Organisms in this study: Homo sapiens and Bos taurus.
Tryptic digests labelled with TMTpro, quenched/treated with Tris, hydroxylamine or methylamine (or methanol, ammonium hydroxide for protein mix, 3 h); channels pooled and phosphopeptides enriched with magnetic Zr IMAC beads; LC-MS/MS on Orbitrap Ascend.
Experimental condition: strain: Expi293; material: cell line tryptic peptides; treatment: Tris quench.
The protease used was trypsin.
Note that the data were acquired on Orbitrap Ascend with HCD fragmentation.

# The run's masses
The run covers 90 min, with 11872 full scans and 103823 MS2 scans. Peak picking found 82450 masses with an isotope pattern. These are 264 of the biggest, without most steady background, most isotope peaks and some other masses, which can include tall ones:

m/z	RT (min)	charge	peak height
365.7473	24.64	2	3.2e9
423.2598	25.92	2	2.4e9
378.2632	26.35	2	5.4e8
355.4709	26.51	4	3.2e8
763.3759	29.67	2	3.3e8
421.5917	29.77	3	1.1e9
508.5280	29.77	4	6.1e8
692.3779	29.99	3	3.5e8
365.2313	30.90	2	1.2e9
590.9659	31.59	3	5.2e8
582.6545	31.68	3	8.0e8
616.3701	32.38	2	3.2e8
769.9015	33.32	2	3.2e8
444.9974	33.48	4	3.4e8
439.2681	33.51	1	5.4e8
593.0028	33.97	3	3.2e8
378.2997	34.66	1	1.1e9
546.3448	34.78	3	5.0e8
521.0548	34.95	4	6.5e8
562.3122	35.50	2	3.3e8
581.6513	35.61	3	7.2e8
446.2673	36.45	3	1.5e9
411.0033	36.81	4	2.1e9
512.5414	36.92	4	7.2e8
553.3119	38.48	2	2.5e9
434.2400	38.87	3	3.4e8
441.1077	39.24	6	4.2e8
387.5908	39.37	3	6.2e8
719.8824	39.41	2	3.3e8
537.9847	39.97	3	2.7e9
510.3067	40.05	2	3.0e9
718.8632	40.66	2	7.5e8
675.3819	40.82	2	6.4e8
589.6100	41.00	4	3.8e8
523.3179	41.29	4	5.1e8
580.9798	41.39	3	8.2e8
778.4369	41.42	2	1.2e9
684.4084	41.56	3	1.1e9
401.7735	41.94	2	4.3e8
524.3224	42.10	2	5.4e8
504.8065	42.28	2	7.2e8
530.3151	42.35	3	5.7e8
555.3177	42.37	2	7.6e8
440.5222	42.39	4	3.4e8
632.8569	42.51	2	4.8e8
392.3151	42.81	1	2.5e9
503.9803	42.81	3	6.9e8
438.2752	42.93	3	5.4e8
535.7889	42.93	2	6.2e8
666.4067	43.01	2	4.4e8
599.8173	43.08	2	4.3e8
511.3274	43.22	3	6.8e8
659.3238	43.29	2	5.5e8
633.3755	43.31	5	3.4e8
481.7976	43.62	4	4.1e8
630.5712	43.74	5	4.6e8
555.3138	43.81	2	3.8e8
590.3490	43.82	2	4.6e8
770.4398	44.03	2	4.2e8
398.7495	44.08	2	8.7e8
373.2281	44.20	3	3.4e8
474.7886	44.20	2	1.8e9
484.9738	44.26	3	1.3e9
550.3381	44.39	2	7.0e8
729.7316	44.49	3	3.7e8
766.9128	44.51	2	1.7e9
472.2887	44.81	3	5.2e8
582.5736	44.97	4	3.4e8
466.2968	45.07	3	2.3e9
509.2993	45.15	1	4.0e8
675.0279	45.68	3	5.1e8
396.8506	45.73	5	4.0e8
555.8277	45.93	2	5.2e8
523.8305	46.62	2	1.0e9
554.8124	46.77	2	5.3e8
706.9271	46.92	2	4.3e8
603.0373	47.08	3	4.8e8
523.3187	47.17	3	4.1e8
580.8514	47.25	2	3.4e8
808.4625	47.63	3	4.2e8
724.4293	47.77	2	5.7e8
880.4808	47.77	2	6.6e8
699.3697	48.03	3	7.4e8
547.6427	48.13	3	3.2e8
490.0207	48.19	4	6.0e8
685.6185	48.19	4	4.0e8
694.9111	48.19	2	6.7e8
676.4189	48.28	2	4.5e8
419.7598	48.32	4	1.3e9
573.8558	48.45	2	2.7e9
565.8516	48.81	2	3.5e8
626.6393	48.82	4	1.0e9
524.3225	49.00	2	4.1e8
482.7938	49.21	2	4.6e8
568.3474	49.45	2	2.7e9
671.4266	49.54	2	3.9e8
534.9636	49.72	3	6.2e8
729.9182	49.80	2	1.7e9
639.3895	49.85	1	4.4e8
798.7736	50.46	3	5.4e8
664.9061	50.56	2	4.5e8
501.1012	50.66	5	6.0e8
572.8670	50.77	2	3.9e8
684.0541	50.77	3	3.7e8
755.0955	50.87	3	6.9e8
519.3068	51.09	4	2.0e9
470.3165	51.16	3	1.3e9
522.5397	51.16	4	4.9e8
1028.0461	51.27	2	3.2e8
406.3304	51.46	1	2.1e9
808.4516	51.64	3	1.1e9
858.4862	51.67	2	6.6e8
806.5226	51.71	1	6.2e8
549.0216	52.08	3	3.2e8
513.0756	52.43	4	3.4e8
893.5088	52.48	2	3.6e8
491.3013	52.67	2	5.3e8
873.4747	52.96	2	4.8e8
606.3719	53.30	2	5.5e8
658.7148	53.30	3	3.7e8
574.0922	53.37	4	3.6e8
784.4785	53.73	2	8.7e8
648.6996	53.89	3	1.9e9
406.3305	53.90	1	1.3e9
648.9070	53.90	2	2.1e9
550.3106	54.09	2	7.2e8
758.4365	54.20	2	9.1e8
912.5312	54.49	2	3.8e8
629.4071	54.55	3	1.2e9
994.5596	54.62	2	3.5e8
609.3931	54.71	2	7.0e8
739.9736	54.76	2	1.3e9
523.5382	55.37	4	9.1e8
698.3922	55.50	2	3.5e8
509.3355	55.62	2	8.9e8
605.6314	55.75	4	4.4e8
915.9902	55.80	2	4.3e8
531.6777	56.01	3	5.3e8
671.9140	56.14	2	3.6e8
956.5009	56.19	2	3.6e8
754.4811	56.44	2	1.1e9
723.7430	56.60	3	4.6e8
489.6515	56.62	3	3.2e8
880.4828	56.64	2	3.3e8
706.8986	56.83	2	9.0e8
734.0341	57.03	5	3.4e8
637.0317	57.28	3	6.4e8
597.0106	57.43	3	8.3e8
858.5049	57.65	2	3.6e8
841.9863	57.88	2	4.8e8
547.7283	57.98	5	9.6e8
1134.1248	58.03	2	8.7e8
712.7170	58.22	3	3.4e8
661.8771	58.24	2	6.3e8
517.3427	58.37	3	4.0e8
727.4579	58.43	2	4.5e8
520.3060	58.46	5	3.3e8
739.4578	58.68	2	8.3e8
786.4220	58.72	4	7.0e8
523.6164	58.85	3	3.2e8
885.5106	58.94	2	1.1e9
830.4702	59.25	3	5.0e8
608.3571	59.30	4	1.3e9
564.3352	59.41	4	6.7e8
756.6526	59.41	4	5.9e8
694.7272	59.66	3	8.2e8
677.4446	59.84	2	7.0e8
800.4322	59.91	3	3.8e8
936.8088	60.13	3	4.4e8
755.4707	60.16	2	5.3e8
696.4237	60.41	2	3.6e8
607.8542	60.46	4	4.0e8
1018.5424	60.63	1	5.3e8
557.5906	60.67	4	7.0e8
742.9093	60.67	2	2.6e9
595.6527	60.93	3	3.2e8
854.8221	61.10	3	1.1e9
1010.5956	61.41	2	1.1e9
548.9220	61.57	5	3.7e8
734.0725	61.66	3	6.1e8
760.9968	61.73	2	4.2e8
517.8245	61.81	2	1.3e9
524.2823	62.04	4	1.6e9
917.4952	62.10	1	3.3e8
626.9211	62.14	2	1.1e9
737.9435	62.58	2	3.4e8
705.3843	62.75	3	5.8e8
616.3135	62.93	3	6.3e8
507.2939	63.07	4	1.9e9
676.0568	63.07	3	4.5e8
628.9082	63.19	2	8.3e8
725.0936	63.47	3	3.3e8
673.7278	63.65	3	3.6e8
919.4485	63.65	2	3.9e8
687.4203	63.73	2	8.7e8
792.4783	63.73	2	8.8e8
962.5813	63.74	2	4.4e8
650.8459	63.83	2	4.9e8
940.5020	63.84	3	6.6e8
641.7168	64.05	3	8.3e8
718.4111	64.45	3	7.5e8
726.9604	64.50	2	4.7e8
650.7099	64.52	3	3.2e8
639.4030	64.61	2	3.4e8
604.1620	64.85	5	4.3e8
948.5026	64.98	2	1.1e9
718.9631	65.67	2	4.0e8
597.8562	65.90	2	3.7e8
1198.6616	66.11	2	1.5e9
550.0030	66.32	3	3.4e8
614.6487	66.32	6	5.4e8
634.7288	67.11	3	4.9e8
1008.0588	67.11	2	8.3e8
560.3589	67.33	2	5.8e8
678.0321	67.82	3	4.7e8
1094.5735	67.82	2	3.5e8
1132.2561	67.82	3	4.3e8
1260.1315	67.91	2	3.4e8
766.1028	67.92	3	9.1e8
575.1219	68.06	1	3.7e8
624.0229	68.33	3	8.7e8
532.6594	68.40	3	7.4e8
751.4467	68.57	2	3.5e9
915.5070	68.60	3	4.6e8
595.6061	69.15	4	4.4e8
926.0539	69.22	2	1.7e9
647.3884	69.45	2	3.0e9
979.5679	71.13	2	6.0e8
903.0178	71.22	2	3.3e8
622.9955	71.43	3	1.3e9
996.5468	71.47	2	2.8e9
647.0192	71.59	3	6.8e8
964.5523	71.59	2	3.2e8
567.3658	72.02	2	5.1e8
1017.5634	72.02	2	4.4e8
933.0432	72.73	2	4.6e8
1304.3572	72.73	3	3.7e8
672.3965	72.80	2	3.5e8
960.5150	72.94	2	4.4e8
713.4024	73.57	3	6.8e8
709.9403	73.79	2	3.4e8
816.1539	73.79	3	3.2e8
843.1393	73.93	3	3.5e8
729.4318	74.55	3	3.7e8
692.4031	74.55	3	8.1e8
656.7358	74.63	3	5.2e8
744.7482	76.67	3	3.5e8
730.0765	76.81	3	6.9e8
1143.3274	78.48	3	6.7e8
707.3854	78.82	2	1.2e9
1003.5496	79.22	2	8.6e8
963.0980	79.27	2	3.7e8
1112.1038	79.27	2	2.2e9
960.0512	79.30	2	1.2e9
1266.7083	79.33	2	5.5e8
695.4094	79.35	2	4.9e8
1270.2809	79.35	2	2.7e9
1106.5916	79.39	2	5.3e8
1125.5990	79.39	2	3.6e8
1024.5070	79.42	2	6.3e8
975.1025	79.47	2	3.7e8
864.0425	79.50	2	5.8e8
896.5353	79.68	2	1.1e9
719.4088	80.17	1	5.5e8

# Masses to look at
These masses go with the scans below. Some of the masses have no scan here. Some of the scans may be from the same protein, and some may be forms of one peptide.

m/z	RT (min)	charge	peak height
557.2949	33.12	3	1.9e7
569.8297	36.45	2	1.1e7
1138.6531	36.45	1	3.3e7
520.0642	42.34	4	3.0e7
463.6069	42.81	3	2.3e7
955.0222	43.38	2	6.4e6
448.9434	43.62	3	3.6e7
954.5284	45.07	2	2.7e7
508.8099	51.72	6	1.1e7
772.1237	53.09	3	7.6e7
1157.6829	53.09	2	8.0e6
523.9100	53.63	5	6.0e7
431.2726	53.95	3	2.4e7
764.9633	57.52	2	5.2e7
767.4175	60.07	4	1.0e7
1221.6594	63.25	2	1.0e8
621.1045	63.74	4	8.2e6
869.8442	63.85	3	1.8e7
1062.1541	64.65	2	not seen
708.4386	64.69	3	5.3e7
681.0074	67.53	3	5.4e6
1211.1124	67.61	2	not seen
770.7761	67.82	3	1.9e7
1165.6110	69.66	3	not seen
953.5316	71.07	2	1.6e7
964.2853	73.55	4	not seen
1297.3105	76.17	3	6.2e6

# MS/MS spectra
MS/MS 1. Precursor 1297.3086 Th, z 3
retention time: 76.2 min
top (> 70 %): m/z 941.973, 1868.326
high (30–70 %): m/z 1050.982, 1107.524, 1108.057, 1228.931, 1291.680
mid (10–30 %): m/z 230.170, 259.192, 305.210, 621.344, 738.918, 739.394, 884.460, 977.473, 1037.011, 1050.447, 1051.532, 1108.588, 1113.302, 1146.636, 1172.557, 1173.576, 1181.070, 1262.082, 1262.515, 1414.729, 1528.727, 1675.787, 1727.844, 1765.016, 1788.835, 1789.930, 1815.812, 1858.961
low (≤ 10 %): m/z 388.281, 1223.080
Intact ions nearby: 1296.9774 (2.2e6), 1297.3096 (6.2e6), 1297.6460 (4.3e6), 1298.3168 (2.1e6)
Call: (tmtpro)-STQYMK(tmtpro)EYQDAFLFNELK(tmtpro)GETMDTS with an M+1 precursor
Posterior probability: 0.90
Protein: RuvB-like 2 (RUVBL2, Q9Y230)
Matched peaks: y8 (1172.557), y10 (1414.729), y11 (1528.727), y12 (1675.787), b3 (621.344), b7++ (738.918), b9++ (884.460), b10++ (941.973), b11++ (977.473), intact tag (305.210)

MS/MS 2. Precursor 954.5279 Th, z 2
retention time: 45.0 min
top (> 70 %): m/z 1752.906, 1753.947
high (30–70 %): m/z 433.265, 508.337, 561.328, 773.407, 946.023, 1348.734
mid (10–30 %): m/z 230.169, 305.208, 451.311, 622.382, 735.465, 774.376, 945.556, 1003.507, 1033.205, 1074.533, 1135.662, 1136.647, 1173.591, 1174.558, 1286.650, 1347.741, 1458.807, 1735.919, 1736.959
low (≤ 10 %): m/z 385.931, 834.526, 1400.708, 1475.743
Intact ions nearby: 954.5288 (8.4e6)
Call: (tmtpro)-QQPDTEAVLNGK(tmtpro)
Posterior probability: 0.99
Protein: Methylosome subunit pICln (CLNS1A, P54105)
Matched peaks: y1 (451.311), y2 (508.337), y3 (622.382), y4 (735.465), y5 (834.526), y8 (1135.662), y10 (1347.741), b1 (433.265), b2 (561.328), b4 (773.407), b6 (1003.507), b7 (1074.533), b8 (1173.591), b10 (1400.708), prec-NH3++ (946.023), y10 isotope (1348.734)

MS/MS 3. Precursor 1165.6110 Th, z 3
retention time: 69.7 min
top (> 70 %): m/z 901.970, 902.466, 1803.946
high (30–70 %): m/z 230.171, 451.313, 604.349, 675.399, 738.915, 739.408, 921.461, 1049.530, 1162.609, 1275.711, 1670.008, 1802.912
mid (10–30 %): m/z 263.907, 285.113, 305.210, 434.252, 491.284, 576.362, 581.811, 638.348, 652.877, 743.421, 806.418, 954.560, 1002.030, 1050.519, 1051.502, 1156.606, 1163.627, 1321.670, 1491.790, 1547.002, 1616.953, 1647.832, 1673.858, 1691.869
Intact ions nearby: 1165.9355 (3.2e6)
Call: (tmtpro)-EGIAMDQLLSQSLPNDGDEK(tmtpro)YEK(tmtpro) with an M+2 precursor
Posterior probability: 0.98
Protein: Programmed cell death protein 2-like (PDCD2L, Q9BRP1)
Matched peaks: y1 (451.313), y3 (743.421), y5++ (652.877), y7++ (738.915), y10 (1802.912), y10++ (901.970), y12++ (1002.030), b1 (434.252), b2 (491.284), b4 (675.399), b6 (921.461), b7 (1049.530), b8 (1162.609), b9 (1275.711), b13-NH3 (1673.858), a3 (576.362), y10++ isotope (902.466)

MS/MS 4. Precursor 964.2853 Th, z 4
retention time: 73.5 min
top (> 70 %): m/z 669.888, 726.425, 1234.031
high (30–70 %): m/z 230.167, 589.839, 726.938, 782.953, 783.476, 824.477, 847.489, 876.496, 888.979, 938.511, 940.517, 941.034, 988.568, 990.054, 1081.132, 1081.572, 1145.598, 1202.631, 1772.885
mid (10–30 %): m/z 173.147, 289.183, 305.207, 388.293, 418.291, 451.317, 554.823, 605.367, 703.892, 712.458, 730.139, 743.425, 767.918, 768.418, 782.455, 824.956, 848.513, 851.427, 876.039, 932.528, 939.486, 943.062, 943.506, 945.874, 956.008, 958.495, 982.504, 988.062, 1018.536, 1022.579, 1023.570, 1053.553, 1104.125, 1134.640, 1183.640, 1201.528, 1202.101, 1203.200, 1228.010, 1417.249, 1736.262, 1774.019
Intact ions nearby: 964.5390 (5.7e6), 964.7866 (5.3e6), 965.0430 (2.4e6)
Call: (tmtpro)-IK(tmtpro)EETEIIEGEVVEIQIDRPATGTGSK(tmtpro)
Posterior probability: 0.99
Protein: RuvB-like 2 (RUVBL2, Q9Y230)
Matched peaks: y1 (451.317), y8 (1022.579), y9++ (589.839), y11++ (703.892), y12++ (767.918), y13++ (824.477), y14++ (888.979), y15++ (938.511), y16++ (988.062), y19++ (1145.598), b1 (418.291), b5++ (605.367), b6++ (669.888), b7++ (726.425), b8++ (782.953), b9++ (847.489), b11++ (940.517), b12++ (990.054), b14++ (1104.125), y3-H2O++ (289.183), y12++ isotope (768.418), y16++ isotope (988.568)

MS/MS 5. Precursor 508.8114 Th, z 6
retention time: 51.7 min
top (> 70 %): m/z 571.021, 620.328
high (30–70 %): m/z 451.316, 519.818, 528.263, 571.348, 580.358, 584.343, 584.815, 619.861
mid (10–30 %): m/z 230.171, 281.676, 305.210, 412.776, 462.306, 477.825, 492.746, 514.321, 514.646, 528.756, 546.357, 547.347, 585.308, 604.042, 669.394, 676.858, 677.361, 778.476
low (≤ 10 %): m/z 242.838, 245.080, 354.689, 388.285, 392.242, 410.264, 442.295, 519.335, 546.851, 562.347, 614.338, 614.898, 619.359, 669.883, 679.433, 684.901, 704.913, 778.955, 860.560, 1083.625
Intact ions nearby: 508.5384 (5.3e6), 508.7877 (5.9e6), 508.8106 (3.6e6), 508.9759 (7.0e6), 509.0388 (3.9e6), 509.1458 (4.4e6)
Call: (tmtpro)-SK(tmtpro)VDEAVAVLQAHHAK(tmtpro)K(tmtpro)
Posterior probability: 0.99
Protein: Polyadenylate-binding protein 4 (PABPC4, Q13310)
Matched peaks: y1 (451.316), y3++ (477.825), y4++ (546.357), y5++ (614.898), y5+++ (410.264), y8+++ (514.321), y9+++ (547.347), y10+++ (571.021), y11+++ (604.042), b1 (392.242), b2++ (412.776), b3++ (462.306), b4++ (519.818), b5++ (584.343), b6++ (619.861), b7++ (669.394), b8++ (704.913), intact tag (305.210)

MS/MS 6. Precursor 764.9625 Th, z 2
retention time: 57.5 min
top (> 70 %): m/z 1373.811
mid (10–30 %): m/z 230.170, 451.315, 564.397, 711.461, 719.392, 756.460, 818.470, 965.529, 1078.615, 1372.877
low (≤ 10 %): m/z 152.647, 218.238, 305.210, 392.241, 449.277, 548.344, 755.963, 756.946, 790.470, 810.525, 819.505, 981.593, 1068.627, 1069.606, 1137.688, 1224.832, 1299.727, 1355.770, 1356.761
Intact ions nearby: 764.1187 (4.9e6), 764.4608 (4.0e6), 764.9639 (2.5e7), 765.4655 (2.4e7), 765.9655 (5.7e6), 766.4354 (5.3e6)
Call: (tmtpro)-SGVGNVFIK(tmtpro)
Posterior probability: 0.99
Protein: Polyadenylate-binding protein 4 (PABPC4, Q13310) (or a close relative)
Matched peaks: y1 (451.315), y2 (564.397), y3 (711.461), y4 (810.525), y6 (981.593), y8 (1137.688), b1 (392.241), b5 (719.392), b6 (818.470), b7 (965.529), b8 (1078.615), a6 (790.470), prec-H2O++ (755.963), prec-NH3++ (756.460), intact tag (305.210)

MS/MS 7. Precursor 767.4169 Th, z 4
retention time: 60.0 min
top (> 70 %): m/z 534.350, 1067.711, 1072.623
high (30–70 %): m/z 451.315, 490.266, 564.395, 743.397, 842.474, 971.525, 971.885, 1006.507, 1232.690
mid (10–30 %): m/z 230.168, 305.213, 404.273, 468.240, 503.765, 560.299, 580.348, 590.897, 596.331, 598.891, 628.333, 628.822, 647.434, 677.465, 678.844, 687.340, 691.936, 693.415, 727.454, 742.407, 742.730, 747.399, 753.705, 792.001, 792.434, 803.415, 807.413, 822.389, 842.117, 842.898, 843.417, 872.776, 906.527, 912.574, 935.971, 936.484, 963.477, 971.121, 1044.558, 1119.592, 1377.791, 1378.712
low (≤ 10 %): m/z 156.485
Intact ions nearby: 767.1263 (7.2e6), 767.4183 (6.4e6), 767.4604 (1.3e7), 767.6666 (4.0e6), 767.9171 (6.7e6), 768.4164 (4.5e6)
Call: (tmtpro)-GYAFVHFETQEAADK(tmtpro)AIEK(tmtpro)
Posterior probability: 0.99
Protein: Polyadenylate-binding protein 4 (PABPC4, Q13310)
Matched peaks: y1 (451.315), y2 (580.348), y5++ (598.891), y7++ (691.936), y8++ (727.454), y11++ (906.527), y13++ (1044.558), y14+++ (742.407), b3 (596.331), b4 (743.397), b5 (842.474), b6++ (490.266), b8++ (628.333), b9++ (678.844), b11++ (807.413), b12++ (842.898), b18+++ (872.776), intact tag (305.213)

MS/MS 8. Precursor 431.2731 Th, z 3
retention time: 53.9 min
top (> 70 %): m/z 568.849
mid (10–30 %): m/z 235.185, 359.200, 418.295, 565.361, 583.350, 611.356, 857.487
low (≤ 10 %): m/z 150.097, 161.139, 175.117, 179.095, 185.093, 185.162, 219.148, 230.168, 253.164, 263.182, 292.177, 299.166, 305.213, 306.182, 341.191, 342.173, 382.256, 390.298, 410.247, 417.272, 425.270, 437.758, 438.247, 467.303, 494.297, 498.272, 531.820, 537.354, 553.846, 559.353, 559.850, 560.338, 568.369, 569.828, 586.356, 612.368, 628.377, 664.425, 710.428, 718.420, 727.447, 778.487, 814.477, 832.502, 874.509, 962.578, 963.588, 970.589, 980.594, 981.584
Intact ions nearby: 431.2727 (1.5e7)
Call: (tmtpro)-LFVIRPSR
Posterior probability: 0.99
Protein: NADH dehydrogenase [ubiquinone] 1 beta subcomplex subunit 5, mitochondrial (NDUFB5, O43674)
Matched peaks: y1 (175.117), y3 (359.200), y5 (628.377), y6 (727.447), y7 (874.509), y7++ (437.758), y7+++ (292.177), b1 (418.295), b2 (565.361), b3 (664.425), b5++ (467.303), b7++ (559.353), y3-H2O (341.191), y3-NH3 (342.173), y4-NH3 (498.272), y5-NH3 (611.356), y5-NH3++ (306.182), y6-NH3 (710.428), y7-NH3 (857.487), a1 (390.298), prec-H2O+++ (425.270), intact tag (305.213)

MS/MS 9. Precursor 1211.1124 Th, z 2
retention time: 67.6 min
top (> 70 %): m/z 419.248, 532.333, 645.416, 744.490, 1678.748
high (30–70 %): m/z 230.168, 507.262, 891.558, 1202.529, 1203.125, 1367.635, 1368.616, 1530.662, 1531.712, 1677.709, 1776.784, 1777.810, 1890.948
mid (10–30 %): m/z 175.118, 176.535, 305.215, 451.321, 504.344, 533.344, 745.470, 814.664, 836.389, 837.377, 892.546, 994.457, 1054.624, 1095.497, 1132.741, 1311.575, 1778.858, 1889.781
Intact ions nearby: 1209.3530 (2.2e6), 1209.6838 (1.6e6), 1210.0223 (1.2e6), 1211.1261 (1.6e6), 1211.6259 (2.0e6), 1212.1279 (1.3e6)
Call: (tmtpro)-NIIVFYGSQTGTAEEFANR
Posterior probability: 0.99
Protein: NADPH--cytochrome P450 reductase (POR, P16435)
Matched peaks: y1 (175.118), y4 (507.262), y7 (836.389), y9 (994.457), y10 (1095.497), y13 (1367.635), y14 (1530.662), y15 (1677.709), y16 (1776.784), b1 (419.248), b2 (532.333), b3 (645.416), b4 (744.490), b5 (891.558), b6 (1054.624), a2 (504.344), intact tag (305.215)

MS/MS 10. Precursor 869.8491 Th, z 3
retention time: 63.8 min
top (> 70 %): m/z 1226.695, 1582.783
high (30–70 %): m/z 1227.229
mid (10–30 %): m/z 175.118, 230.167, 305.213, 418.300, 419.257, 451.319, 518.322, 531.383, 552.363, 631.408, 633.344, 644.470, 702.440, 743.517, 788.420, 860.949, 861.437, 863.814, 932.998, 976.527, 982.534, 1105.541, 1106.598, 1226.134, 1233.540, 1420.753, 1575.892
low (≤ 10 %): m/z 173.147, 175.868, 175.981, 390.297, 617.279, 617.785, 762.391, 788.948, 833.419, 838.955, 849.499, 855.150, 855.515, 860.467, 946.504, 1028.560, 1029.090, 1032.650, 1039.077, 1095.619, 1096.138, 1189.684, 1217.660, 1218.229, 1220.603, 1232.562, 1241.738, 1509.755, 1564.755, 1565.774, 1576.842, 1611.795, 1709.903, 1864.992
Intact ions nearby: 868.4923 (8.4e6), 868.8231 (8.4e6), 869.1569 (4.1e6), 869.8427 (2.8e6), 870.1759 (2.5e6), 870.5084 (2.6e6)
Call: (tmtpro)-LLIVSTTPYSEK(tmtpro)DTK(tmtpro)
Posterior probability: 0.99
Protein: RuvB-like 2 (RUVBL2, Q9Y230)
Matched peaks: y1 (451.319), y2 (552.363), y8 (1575.892), y9++ (838.955), y11 (1864.992), y11++ (932.998), y12++ (982.534), y13++ (1039.077), y14++ (1095.619), b1 (418.300), b2 (531.383), b3 (644.470), b4 (743.517), b7 (1032.650), a1 (390.297), intact tag (305.213)

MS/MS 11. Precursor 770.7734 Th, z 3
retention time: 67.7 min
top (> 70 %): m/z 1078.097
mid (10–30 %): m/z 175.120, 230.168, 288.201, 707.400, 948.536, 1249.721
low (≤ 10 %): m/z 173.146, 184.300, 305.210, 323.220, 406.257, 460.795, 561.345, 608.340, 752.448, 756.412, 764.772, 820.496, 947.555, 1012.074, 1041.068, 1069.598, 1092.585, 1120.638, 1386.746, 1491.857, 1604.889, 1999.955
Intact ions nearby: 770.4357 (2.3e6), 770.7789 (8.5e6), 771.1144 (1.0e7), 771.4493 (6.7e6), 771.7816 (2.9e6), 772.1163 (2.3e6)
Call: (tmtpro)-TMAVLQIEAEK(tmtpro)AELR
Posterior probability: 0.99
Protein: NADH dehydrogenase [ubiquinone] 1 beta subcomplex subunit 5, mitochondrial (NDUFB5, O43674)
Matched peaks: y1 (175.120), y2 (288.201), y5++ (460.795), y8 (1249.721), b1 (406.257), b3 (608.340), b4 (707.400), b5 (820.496), b6 (948.536), b12++ (947.555), b13++ (1012.074), prec-H2O+++ (764.772)

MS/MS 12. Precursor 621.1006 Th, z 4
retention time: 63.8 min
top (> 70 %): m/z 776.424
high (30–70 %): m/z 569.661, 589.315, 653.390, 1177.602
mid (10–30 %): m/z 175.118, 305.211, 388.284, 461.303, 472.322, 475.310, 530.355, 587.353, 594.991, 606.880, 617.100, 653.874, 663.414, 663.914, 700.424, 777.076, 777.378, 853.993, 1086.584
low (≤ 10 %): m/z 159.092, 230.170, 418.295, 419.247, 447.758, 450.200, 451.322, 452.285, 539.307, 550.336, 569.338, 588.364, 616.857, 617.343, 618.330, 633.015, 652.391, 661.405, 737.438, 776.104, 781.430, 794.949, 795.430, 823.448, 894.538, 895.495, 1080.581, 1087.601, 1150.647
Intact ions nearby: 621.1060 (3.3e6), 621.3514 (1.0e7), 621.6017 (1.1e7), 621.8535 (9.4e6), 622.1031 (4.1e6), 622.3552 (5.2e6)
Call: (tmtpro)-FSLENNFLLQHNIRK(tmtpro)
Posterior probability: 0.90
Protein: Signal transducer and activator of transcription 1-alpha/beta (STAT1, P42224)
Matched peaks: y1 (451.322), y6++ (550.336), y7++ (606.880), y8++ (663.414), b1 (452.285), b2 (539.307), b3 (652.391), b4 (781.430), b5 (895.495), prec-NH3++++ (616.857), y8++ isotope (663.914)

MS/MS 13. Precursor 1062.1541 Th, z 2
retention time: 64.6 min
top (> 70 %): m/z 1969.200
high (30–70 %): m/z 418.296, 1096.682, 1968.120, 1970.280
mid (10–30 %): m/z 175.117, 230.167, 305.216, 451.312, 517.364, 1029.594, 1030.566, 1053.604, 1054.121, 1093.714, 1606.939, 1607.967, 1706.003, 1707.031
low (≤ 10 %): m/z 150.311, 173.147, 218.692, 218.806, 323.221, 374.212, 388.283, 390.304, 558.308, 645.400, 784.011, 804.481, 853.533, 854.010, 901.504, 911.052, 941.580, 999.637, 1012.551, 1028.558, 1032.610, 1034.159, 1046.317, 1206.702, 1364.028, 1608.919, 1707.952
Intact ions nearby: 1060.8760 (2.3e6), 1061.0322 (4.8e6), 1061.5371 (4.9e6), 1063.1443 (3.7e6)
Call: (tmtpro)-IVGSK(tmtpro)PLYVALAQR
Posterior probability: 0.90
Protein: Polyadenylate-binding protein 4 (PABPC4, Q13310)
Matched peaks: y1 (175.117), y3 (374.212), y12 (1606.939), y13 (1706.003), b1 (418.296), b2 (517.364), b5 (1093.714), a1 (390.304)

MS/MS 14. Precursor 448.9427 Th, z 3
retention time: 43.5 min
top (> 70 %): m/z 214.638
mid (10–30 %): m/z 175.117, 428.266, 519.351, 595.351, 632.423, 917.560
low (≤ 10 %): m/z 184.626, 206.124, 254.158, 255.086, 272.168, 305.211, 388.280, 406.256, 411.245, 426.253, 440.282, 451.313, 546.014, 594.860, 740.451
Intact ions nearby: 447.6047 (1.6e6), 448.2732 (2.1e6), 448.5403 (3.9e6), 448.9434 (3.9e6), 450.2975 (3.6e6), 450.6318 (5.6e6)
Call: (tmtpro)-TLLVADPRR
Posterior probability: 0.95
Protein: Small ribosomal subunit protein uS9 (RPS16, P62249)
Matched peaks: y1 (175.117), y3 (428.266), y3++ (214.638), b1 (406.256), b2 (519.351), b3 (632.423), b6 (917.560), y3-NH3 (411.245), y3-NH3++ (206.124), internal PR (254.158), intact tag (305.211)

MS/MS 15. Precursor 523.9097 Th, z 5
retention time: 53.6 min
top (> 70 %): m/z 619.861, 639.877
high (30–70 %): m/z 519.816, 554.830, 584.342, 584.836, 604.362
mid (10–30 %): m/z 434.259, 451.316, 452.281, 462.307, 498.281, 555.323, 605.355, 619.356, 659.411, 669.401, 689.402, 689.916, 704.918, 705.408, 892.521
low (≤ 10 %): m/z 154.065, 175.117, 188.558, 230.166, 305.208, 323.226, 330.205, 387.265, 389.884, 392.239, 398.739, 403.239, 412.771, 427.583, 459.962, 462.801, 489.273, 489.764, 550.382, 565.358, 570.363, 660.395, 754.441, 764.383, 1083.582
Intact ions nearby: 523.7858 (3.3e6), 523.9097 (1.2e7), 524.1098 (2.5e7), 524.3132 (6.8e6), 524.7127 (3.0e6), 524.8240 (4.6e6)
Compared with scan 5, the neutral mass is about 432.31 Da lighter. Shared peaks include scan 5's b2++, b3++, b4++, b5++, b6++, b7++, b8++ and y1. Moved by the same mass, divided by the ion's charge: that scan's y4++ to 330.205 (y3++ here), y5++ to 398.739 (y4++ here), y9+++ to 403.239 (y8+++ here).
Call: (tmtpro)-SK(tmtpro)VDEAVAVLQAHHAK(tmtpro)
Posterior probability: 0.99
Protein: Polyadenylate-binding protein 4 (PABPC4, Q13310)
Matched peaks: y1 (451.316), y3 (659.411), y3++ (330.205), y4++ (398.739), y5++ (434.259), y6++ (498.281), y7++ (554.830), y8++ (604.362), y8+++ (403.239), y9++ (639.877), y10++ (689.402), b1 (392.239), b2++ (412.771), b3++ (462.307), b4++ (519.816), b5++ (584.342), b6++ (619.861), b7++ (669.401), b8++ (704.918), b9++ (754.441), y6-NH3++ (489.764), b7-H2O++ (660.395)

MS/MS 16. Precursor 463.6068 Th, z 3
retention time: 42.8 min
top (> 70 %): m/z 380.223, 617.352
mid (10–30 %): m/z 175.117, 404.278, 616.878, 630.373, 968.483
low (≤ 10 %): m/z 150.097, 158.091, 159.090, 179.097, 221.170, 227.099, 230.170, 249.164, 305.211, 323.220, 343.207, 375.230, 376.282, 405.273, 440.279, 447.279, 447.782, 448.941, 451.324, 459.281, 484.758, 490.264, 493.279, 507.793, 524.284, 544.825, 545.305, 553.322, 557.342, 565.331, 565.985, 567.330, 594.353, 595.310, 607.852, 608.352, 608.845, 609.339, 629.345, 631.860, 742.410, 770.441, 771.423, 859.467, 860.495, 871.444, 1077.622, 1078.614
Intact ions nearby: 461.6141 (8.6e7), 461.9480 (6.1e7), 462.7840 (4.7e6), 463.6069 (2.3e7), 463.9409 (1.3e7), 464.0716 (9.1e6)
Call: (tmtpro)-VPEIRDVTR
Posterior probability: 0.99
Protein: RuvB-like 2 (RUVBL2, Q9Y230)
Matched peaks: y1 (175.117), y3 (375.230), y6++ (380.223), b1 (404.278), b3 (630.373), b6++ (507.793), b8++ (607.852), y1-NH3 (158.091), y6-NH3 (742.410), y7-NH3 (871.444), y8-NH3++ (484.758), a1 (376.282), internal PE (227.099), intact tag (305.211), b8++ isotope (608.352)

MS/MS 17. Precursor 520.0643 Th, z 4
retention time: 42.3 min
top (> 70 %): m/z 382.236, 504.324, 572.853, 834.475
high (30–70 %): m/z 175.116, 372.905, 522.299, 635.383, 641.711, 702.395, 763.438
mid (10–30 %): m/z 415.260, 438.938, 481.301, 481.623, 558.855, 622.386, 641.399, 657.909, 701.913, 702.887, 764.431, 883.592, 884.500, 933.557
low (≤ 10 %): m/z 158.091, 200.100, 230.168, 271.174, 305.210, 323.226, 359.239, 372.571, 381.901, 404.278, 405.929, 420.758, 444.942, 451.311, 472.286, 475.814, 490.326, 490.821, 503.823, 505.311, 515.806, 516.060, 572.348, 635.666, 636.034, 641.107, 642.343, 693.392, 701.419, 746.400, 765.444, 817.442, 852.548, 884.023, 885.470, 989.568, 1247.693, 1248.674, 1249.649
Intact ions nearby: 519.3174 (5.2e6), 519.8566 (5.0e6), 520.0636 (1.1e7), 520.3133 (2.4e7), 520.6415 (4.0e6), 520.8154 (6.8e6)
Call: (tmtpro)-VK(tmtpro)GGGHVAQIYAIR
Posterior probability: 0.99
Protein: Small ribosomal subunit protein uS9 (RPS16, P62249)
Matched peaks: y1 (175.116), y3 (359.239), y4 (522.299), y5 (635.383), y6 (763.438), y7 (834.475), y8 (933.557), b1 (404.278), b4++ (475.814), b5++ (504.324), b6++ (572.853), b6+++ (382.236), b7++ (622.386), b7+++ (415.260), b8++ (657.909), b8+++ (438.938), b9+++ (481.623), y1-NH3 (158.091), y2-NH3 (271.174), y7-NH3 (817.442), prec-NH3++++ (515.806), internal AQ (200.100), internal K(tmtpro)G (490.326), intact tag (305.210), prec-NH3++++ isotope (516.060)

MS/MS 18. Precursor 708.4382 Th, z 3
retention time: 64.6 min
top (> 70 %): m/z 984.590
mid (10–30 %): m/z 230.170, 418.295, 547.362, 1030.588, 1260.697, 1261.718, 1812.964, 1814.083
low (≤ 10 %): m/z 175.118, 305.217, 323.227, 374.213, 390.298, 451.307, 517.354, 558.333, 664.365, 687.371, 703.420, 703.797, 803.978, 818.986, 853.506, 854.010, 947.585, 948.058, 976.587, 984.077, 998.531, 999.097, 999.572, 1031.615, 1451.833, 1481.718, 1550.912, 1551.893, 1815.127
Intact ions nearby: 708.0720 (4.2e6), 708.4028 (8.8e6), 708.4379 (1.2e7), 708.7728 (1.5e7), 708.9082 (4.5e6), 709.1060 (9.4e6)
The same neutral mass as scan 13, in a different charge state and at about the same time. Shared peaks include that scan's b1, y1 and y3.
Call: (tmtpro)-IVGSK(tmtpro)PLYVALAQR
Posterior probability: 0.90
Protein: Polyadenylate-binding protein 4 (PABPC4, Q13310)
Matched peaks: y1 (175.118), y3 (374.213), y5 (558.333), y9 (1030.588), y12++ (803.978), y13++ (853.506), b1 (418.295), b5++ (547.362), a1 (390.298), y13++ isotope (854.010)

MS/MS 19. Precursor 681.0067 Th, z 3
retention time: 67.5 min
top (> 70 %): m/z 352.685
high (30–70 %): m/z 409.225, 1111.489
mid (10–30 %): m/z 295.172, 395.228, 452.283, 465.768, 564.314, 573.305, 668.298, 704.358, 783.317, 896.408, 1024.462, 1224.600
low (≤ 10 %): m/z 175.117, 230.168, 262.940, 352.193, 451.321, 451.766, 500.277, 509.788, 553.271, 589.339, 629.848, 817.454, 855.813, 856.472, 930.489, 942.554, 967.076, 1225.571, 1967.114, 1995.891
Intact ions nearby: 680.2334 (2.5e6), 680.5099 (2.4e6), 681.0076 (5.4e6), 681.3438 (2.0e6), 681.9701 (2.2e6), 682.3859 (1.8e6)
Call: (tmtpro)-FHDLLSQLDDQYSR
Posterior probability: 0.99
Protein: Signal transducer and activator of transcription 1-alpha/beta (STAT1, P42224)
Matched peaks: y1 (175.117), y4 (553.271), y5 (668.298), y6 (783.317), y7 (896.408), y8 (1024.462), y9 (1111.489), y10 (1224.600), b1 (452.283), b2 (589.339), b2++ (295.172), b3 (704.358), b3++ (352.685), b4 (817.454), b4++ (409.225), b5++ (465.768), b7++ (573.305), b8++ (629.848), b6-H2O++ (500.277), b7-H2O++ (564.314)

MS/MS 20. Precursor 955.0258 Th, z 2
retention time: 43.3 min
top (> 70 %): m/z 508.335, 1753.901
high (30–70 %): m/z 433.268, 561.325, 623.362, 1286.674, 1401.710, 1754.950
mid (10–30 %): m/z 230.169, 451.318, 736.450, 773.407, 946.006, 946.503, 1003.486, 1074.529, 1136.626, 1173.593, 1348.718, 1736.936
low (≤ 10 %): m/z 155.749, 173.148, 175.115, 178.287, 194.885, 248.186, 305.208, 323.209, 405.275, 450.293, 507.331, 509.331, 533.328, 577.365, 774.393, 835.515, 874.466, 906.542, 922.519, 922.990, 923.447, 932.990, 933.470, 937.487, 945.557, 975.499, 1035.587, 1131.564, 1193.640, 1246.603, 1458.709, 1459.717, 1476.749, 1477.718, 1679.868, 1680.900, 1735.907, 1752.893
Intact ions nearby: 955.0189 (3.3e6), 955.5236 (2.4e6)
Compared with scan 2, the neutral mass is about 1.00 Da heavier. Shared peaks include scan 2's b1, b2, b4, b6, b7, b8, y1 and y2. Shifted by that mass: scan 2's b10 to 1401.710, y4 to 736.450, y5 to 835.515, y10 to 1348.718.
Call: (tmtpro)-QQPDTEAVLN(deam)GK(tmtpro)
Posterior probability: 0.99
Protein: Methylosome subunit pICln (CLNS1A, P54105)
Matched peaks: y1 (451.318), y2 (508.335), y3 (623.362), y4 (736.450), y5 (835.515), y6 (906.542), y7 (1035.587), y8 (1136.626), y10 (1348.718), y11 (1476.749), b1 (433.268), b2 (561.325), b4 (773.407), b5 (874.466), b6 (1003.486), b7 (1074.529), b8 (1173.593), b9 (1286.674), b10 (1401.710), b11 (1458.709), y11-NH3 (1459.717), a1 (405.275), a2 (533.328), a6 (975.499), prec-H2O++ (946.006), prec-NH3++ (946.503)

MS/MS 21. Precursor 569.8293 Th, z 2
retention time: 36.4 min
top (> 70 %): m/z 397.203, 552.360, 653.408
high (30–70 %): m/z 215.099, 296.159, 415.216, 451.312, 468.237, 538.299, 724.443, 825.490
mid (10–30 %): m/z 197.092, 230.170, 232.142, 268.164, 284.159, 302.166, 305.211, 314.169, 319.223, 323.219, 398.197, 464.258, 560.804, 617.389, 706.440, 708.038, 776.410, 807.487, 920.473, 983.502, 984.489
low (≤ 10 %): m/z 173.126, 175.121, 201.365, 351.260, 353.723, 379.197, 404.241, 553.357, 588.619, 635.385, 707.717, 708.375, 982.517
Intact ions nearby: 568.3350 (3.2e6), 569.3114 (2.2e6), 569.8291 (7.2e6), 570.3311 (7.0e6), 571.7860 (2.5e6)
Call: (ac)-ATVTATTK(tmtpro)
Posterior probability: 0.99
Protein: RuvB-like 2 (RUVBL2, Q9Y230)
Matched peaks: y1 (451.312), y2 (552.360), y3 (653.408), y4 (724.443), y5 (825.490), b2 (215.099), b3 (314.169), b4 (415.216), y3-H2O (635.385), y4-H2O (706.440), y4-H2O++ (353.723), y5-H2O (807.487), y5-H2O++ (404.241), b2-H2O (197.092), b3-H2O (296.159), b4-H2O (397.203), b5-H2O (468.237), internal TVT-H2O (284.159), internal TVT (302.166), intact tag (305.211)

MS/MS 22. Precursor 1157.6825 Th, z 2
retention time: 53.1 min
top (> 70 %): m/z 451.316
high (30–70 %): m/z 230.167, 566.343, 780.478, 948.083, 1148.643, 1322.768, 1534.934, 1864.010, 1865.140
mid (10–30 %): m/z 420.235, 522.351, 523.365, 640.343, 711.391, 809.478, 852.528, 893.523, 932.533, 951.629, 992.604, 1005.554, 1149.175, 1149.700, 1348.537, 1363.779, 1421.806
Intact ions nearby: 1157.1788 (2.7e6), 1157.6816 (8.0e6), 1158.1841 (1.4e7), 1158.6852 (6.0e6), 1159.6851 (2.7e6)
Call: (tmtpro)-DK(tmtpro)VQAGDVITIDK(tmtpro)
Posterior probability: 0.99
Protein: RuvB-like 2 (RUVBL2, Q9Y230)
Matched peaks: y1 (451.316), y2 (566.343), y4 (780.478), y10 (1363.779), y12++ (948.083), b1 (420.235), b2 (852.528), b3 (951.629), b7 (1322.768), b8 (1421.806), b9 (1534.934), b12++ (932.533), b10-H2O++ (809.478), prec-NH3++ (1149.175)

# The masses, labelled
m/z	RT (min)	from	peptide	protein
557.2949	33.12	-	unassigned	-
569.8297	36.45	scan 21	(ac)-ATVTATTK(tmtpro)	RUVBL2
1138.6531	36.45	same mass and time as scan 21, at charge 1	(ac)-ATVTATTK(tmtpro)	RUVBL2
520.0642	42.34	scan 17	(tmtpro)-VK(tmtpro)GGGHVAQIYAIR	RPS16
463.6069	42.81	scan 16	(tmtpro)-VPEIRDVTR	RUVBL2
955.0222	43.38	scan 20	(tmtpro)-QQPDTEAVLN(deam)GK(tmtpro)	CLNS1A
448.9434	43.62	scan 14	(tmtpro)-TLLVADPRR	RPS16
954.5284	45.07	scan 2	(tmtpro)-QQPDTEAVLNGK(tmtpro)	CLNS1A
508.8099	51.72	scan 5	(tmtpro)-SK(tmtpro)VDEAVAVLQAHHAK(tmtpro)K(tmtpro)	PABPC4
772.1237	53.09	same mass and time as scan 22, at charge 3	(tmtpro)-DK(tmtpro)VQAGDVITIDK(tmtpro)	RUVBL2
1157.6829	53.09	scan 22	(tmtpro)-DK(tmtpro)VQAGDVITIDK(tmtpro)	RUVBL2
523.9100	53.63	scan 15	(tmtpro)-SK(tmtpro)VDEAVAVLQAHHAK(tmtpro)	PABPC4
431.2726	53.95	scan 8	(tmtpro)-LFVIRPSR	NDUFB5
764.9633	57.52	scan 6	(tmtpro)-SGVGNVFIK(tmtpro)	PABPC4 (or a close relative)
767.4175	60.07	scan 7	(tmtpro)-GYAFVHFETQEAADK(tmtpro)AIEK(tmtpro)	PABPC4
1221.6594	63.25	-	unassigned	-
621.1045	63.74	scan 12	(tmtpro)-FSLENNFLLQHNIRK(tmtpro)	STAT1
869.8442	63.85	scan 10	(tmtpro)-LLIVSTTPYSEK(tmtpro)DTK(tmtpro)	RUVBL2
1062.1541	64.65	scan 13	(tmtpro)-IVGSK(tmtpro)PLYVALAQR	PABPC4
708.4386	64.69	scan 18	(tmtpro)-IVGSK(tmtpro)PLYVALAQR	PABPC4
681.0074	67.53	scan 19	(tmtpro)-FHDLLSQLDDQYSR	STAT1
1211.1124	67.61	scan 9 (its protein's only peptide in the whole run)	(tmtpro)-NIIVFYGSQTGTAEEFANR	POR (rests on one peptide)
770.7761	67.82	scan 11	(tmtpro)-TMAVLQIEAEK(tmtpro)AELR	NDUFB5
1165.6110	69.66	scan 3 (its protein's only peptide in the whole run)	(tmtpro)-EGIAMDQLLSQSLPNDGDEK(tmtpro)YEK(tmtpro) with an M+2 precursor	PDCD2L (rests on one peptide)
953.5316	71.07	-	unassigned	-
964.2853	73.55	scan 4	(tmtpro)-IK(tmtpro)EETEIIEGEVVEIQIDRPATGTGSK(tmtpro)	RUVBL2
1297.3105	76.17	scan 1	(tmtpro)-STQYMK(tmtpro)EYQDAFLFNELK(tmtpro)GETMDTS with an M+1 precursor	RUVBL2

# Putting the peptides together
- Scans 1, 4, 10, 16, 21 and 22: 6 peptides of RuvB-like 2 (RUVBL2, Q9Y230). These scans cover residues 2-18, 131-157, 185-197, 354-368 and 439-463 of its 463 residues.
- Scans 5, 6, 7, 13, 15 and 18: 5 peptides of Polyadenylate-binding protein 4 (PABPC4, Q13310). These scans cover residues 96-104, 139-157, 357-370 and 614-630 of its 644 residues. 1 of the peptides could also come from a close relative.
- Scans 8 and 11: 2 peptides of NADH dehydrogenase [ubiquinone] 1 beta subcomplex subunit 5, mitochondrial (NDUFB5, O43674). These scans cover residues 54-61 and 136-150 of its 189 residues.
- Scans 12 and 19: 2 peptides of Signal transducer and activator of transcription 1-alpha/beta (STAT1, P42224). These scans cover residues 57-85 of its 750 residues.
- Scans 14 and 17: 2 peptides of Small ribosomal subunit protein uS9 (RPS16, P62249). These scans cover residues 72-85 and 118-126 of its 146 residues.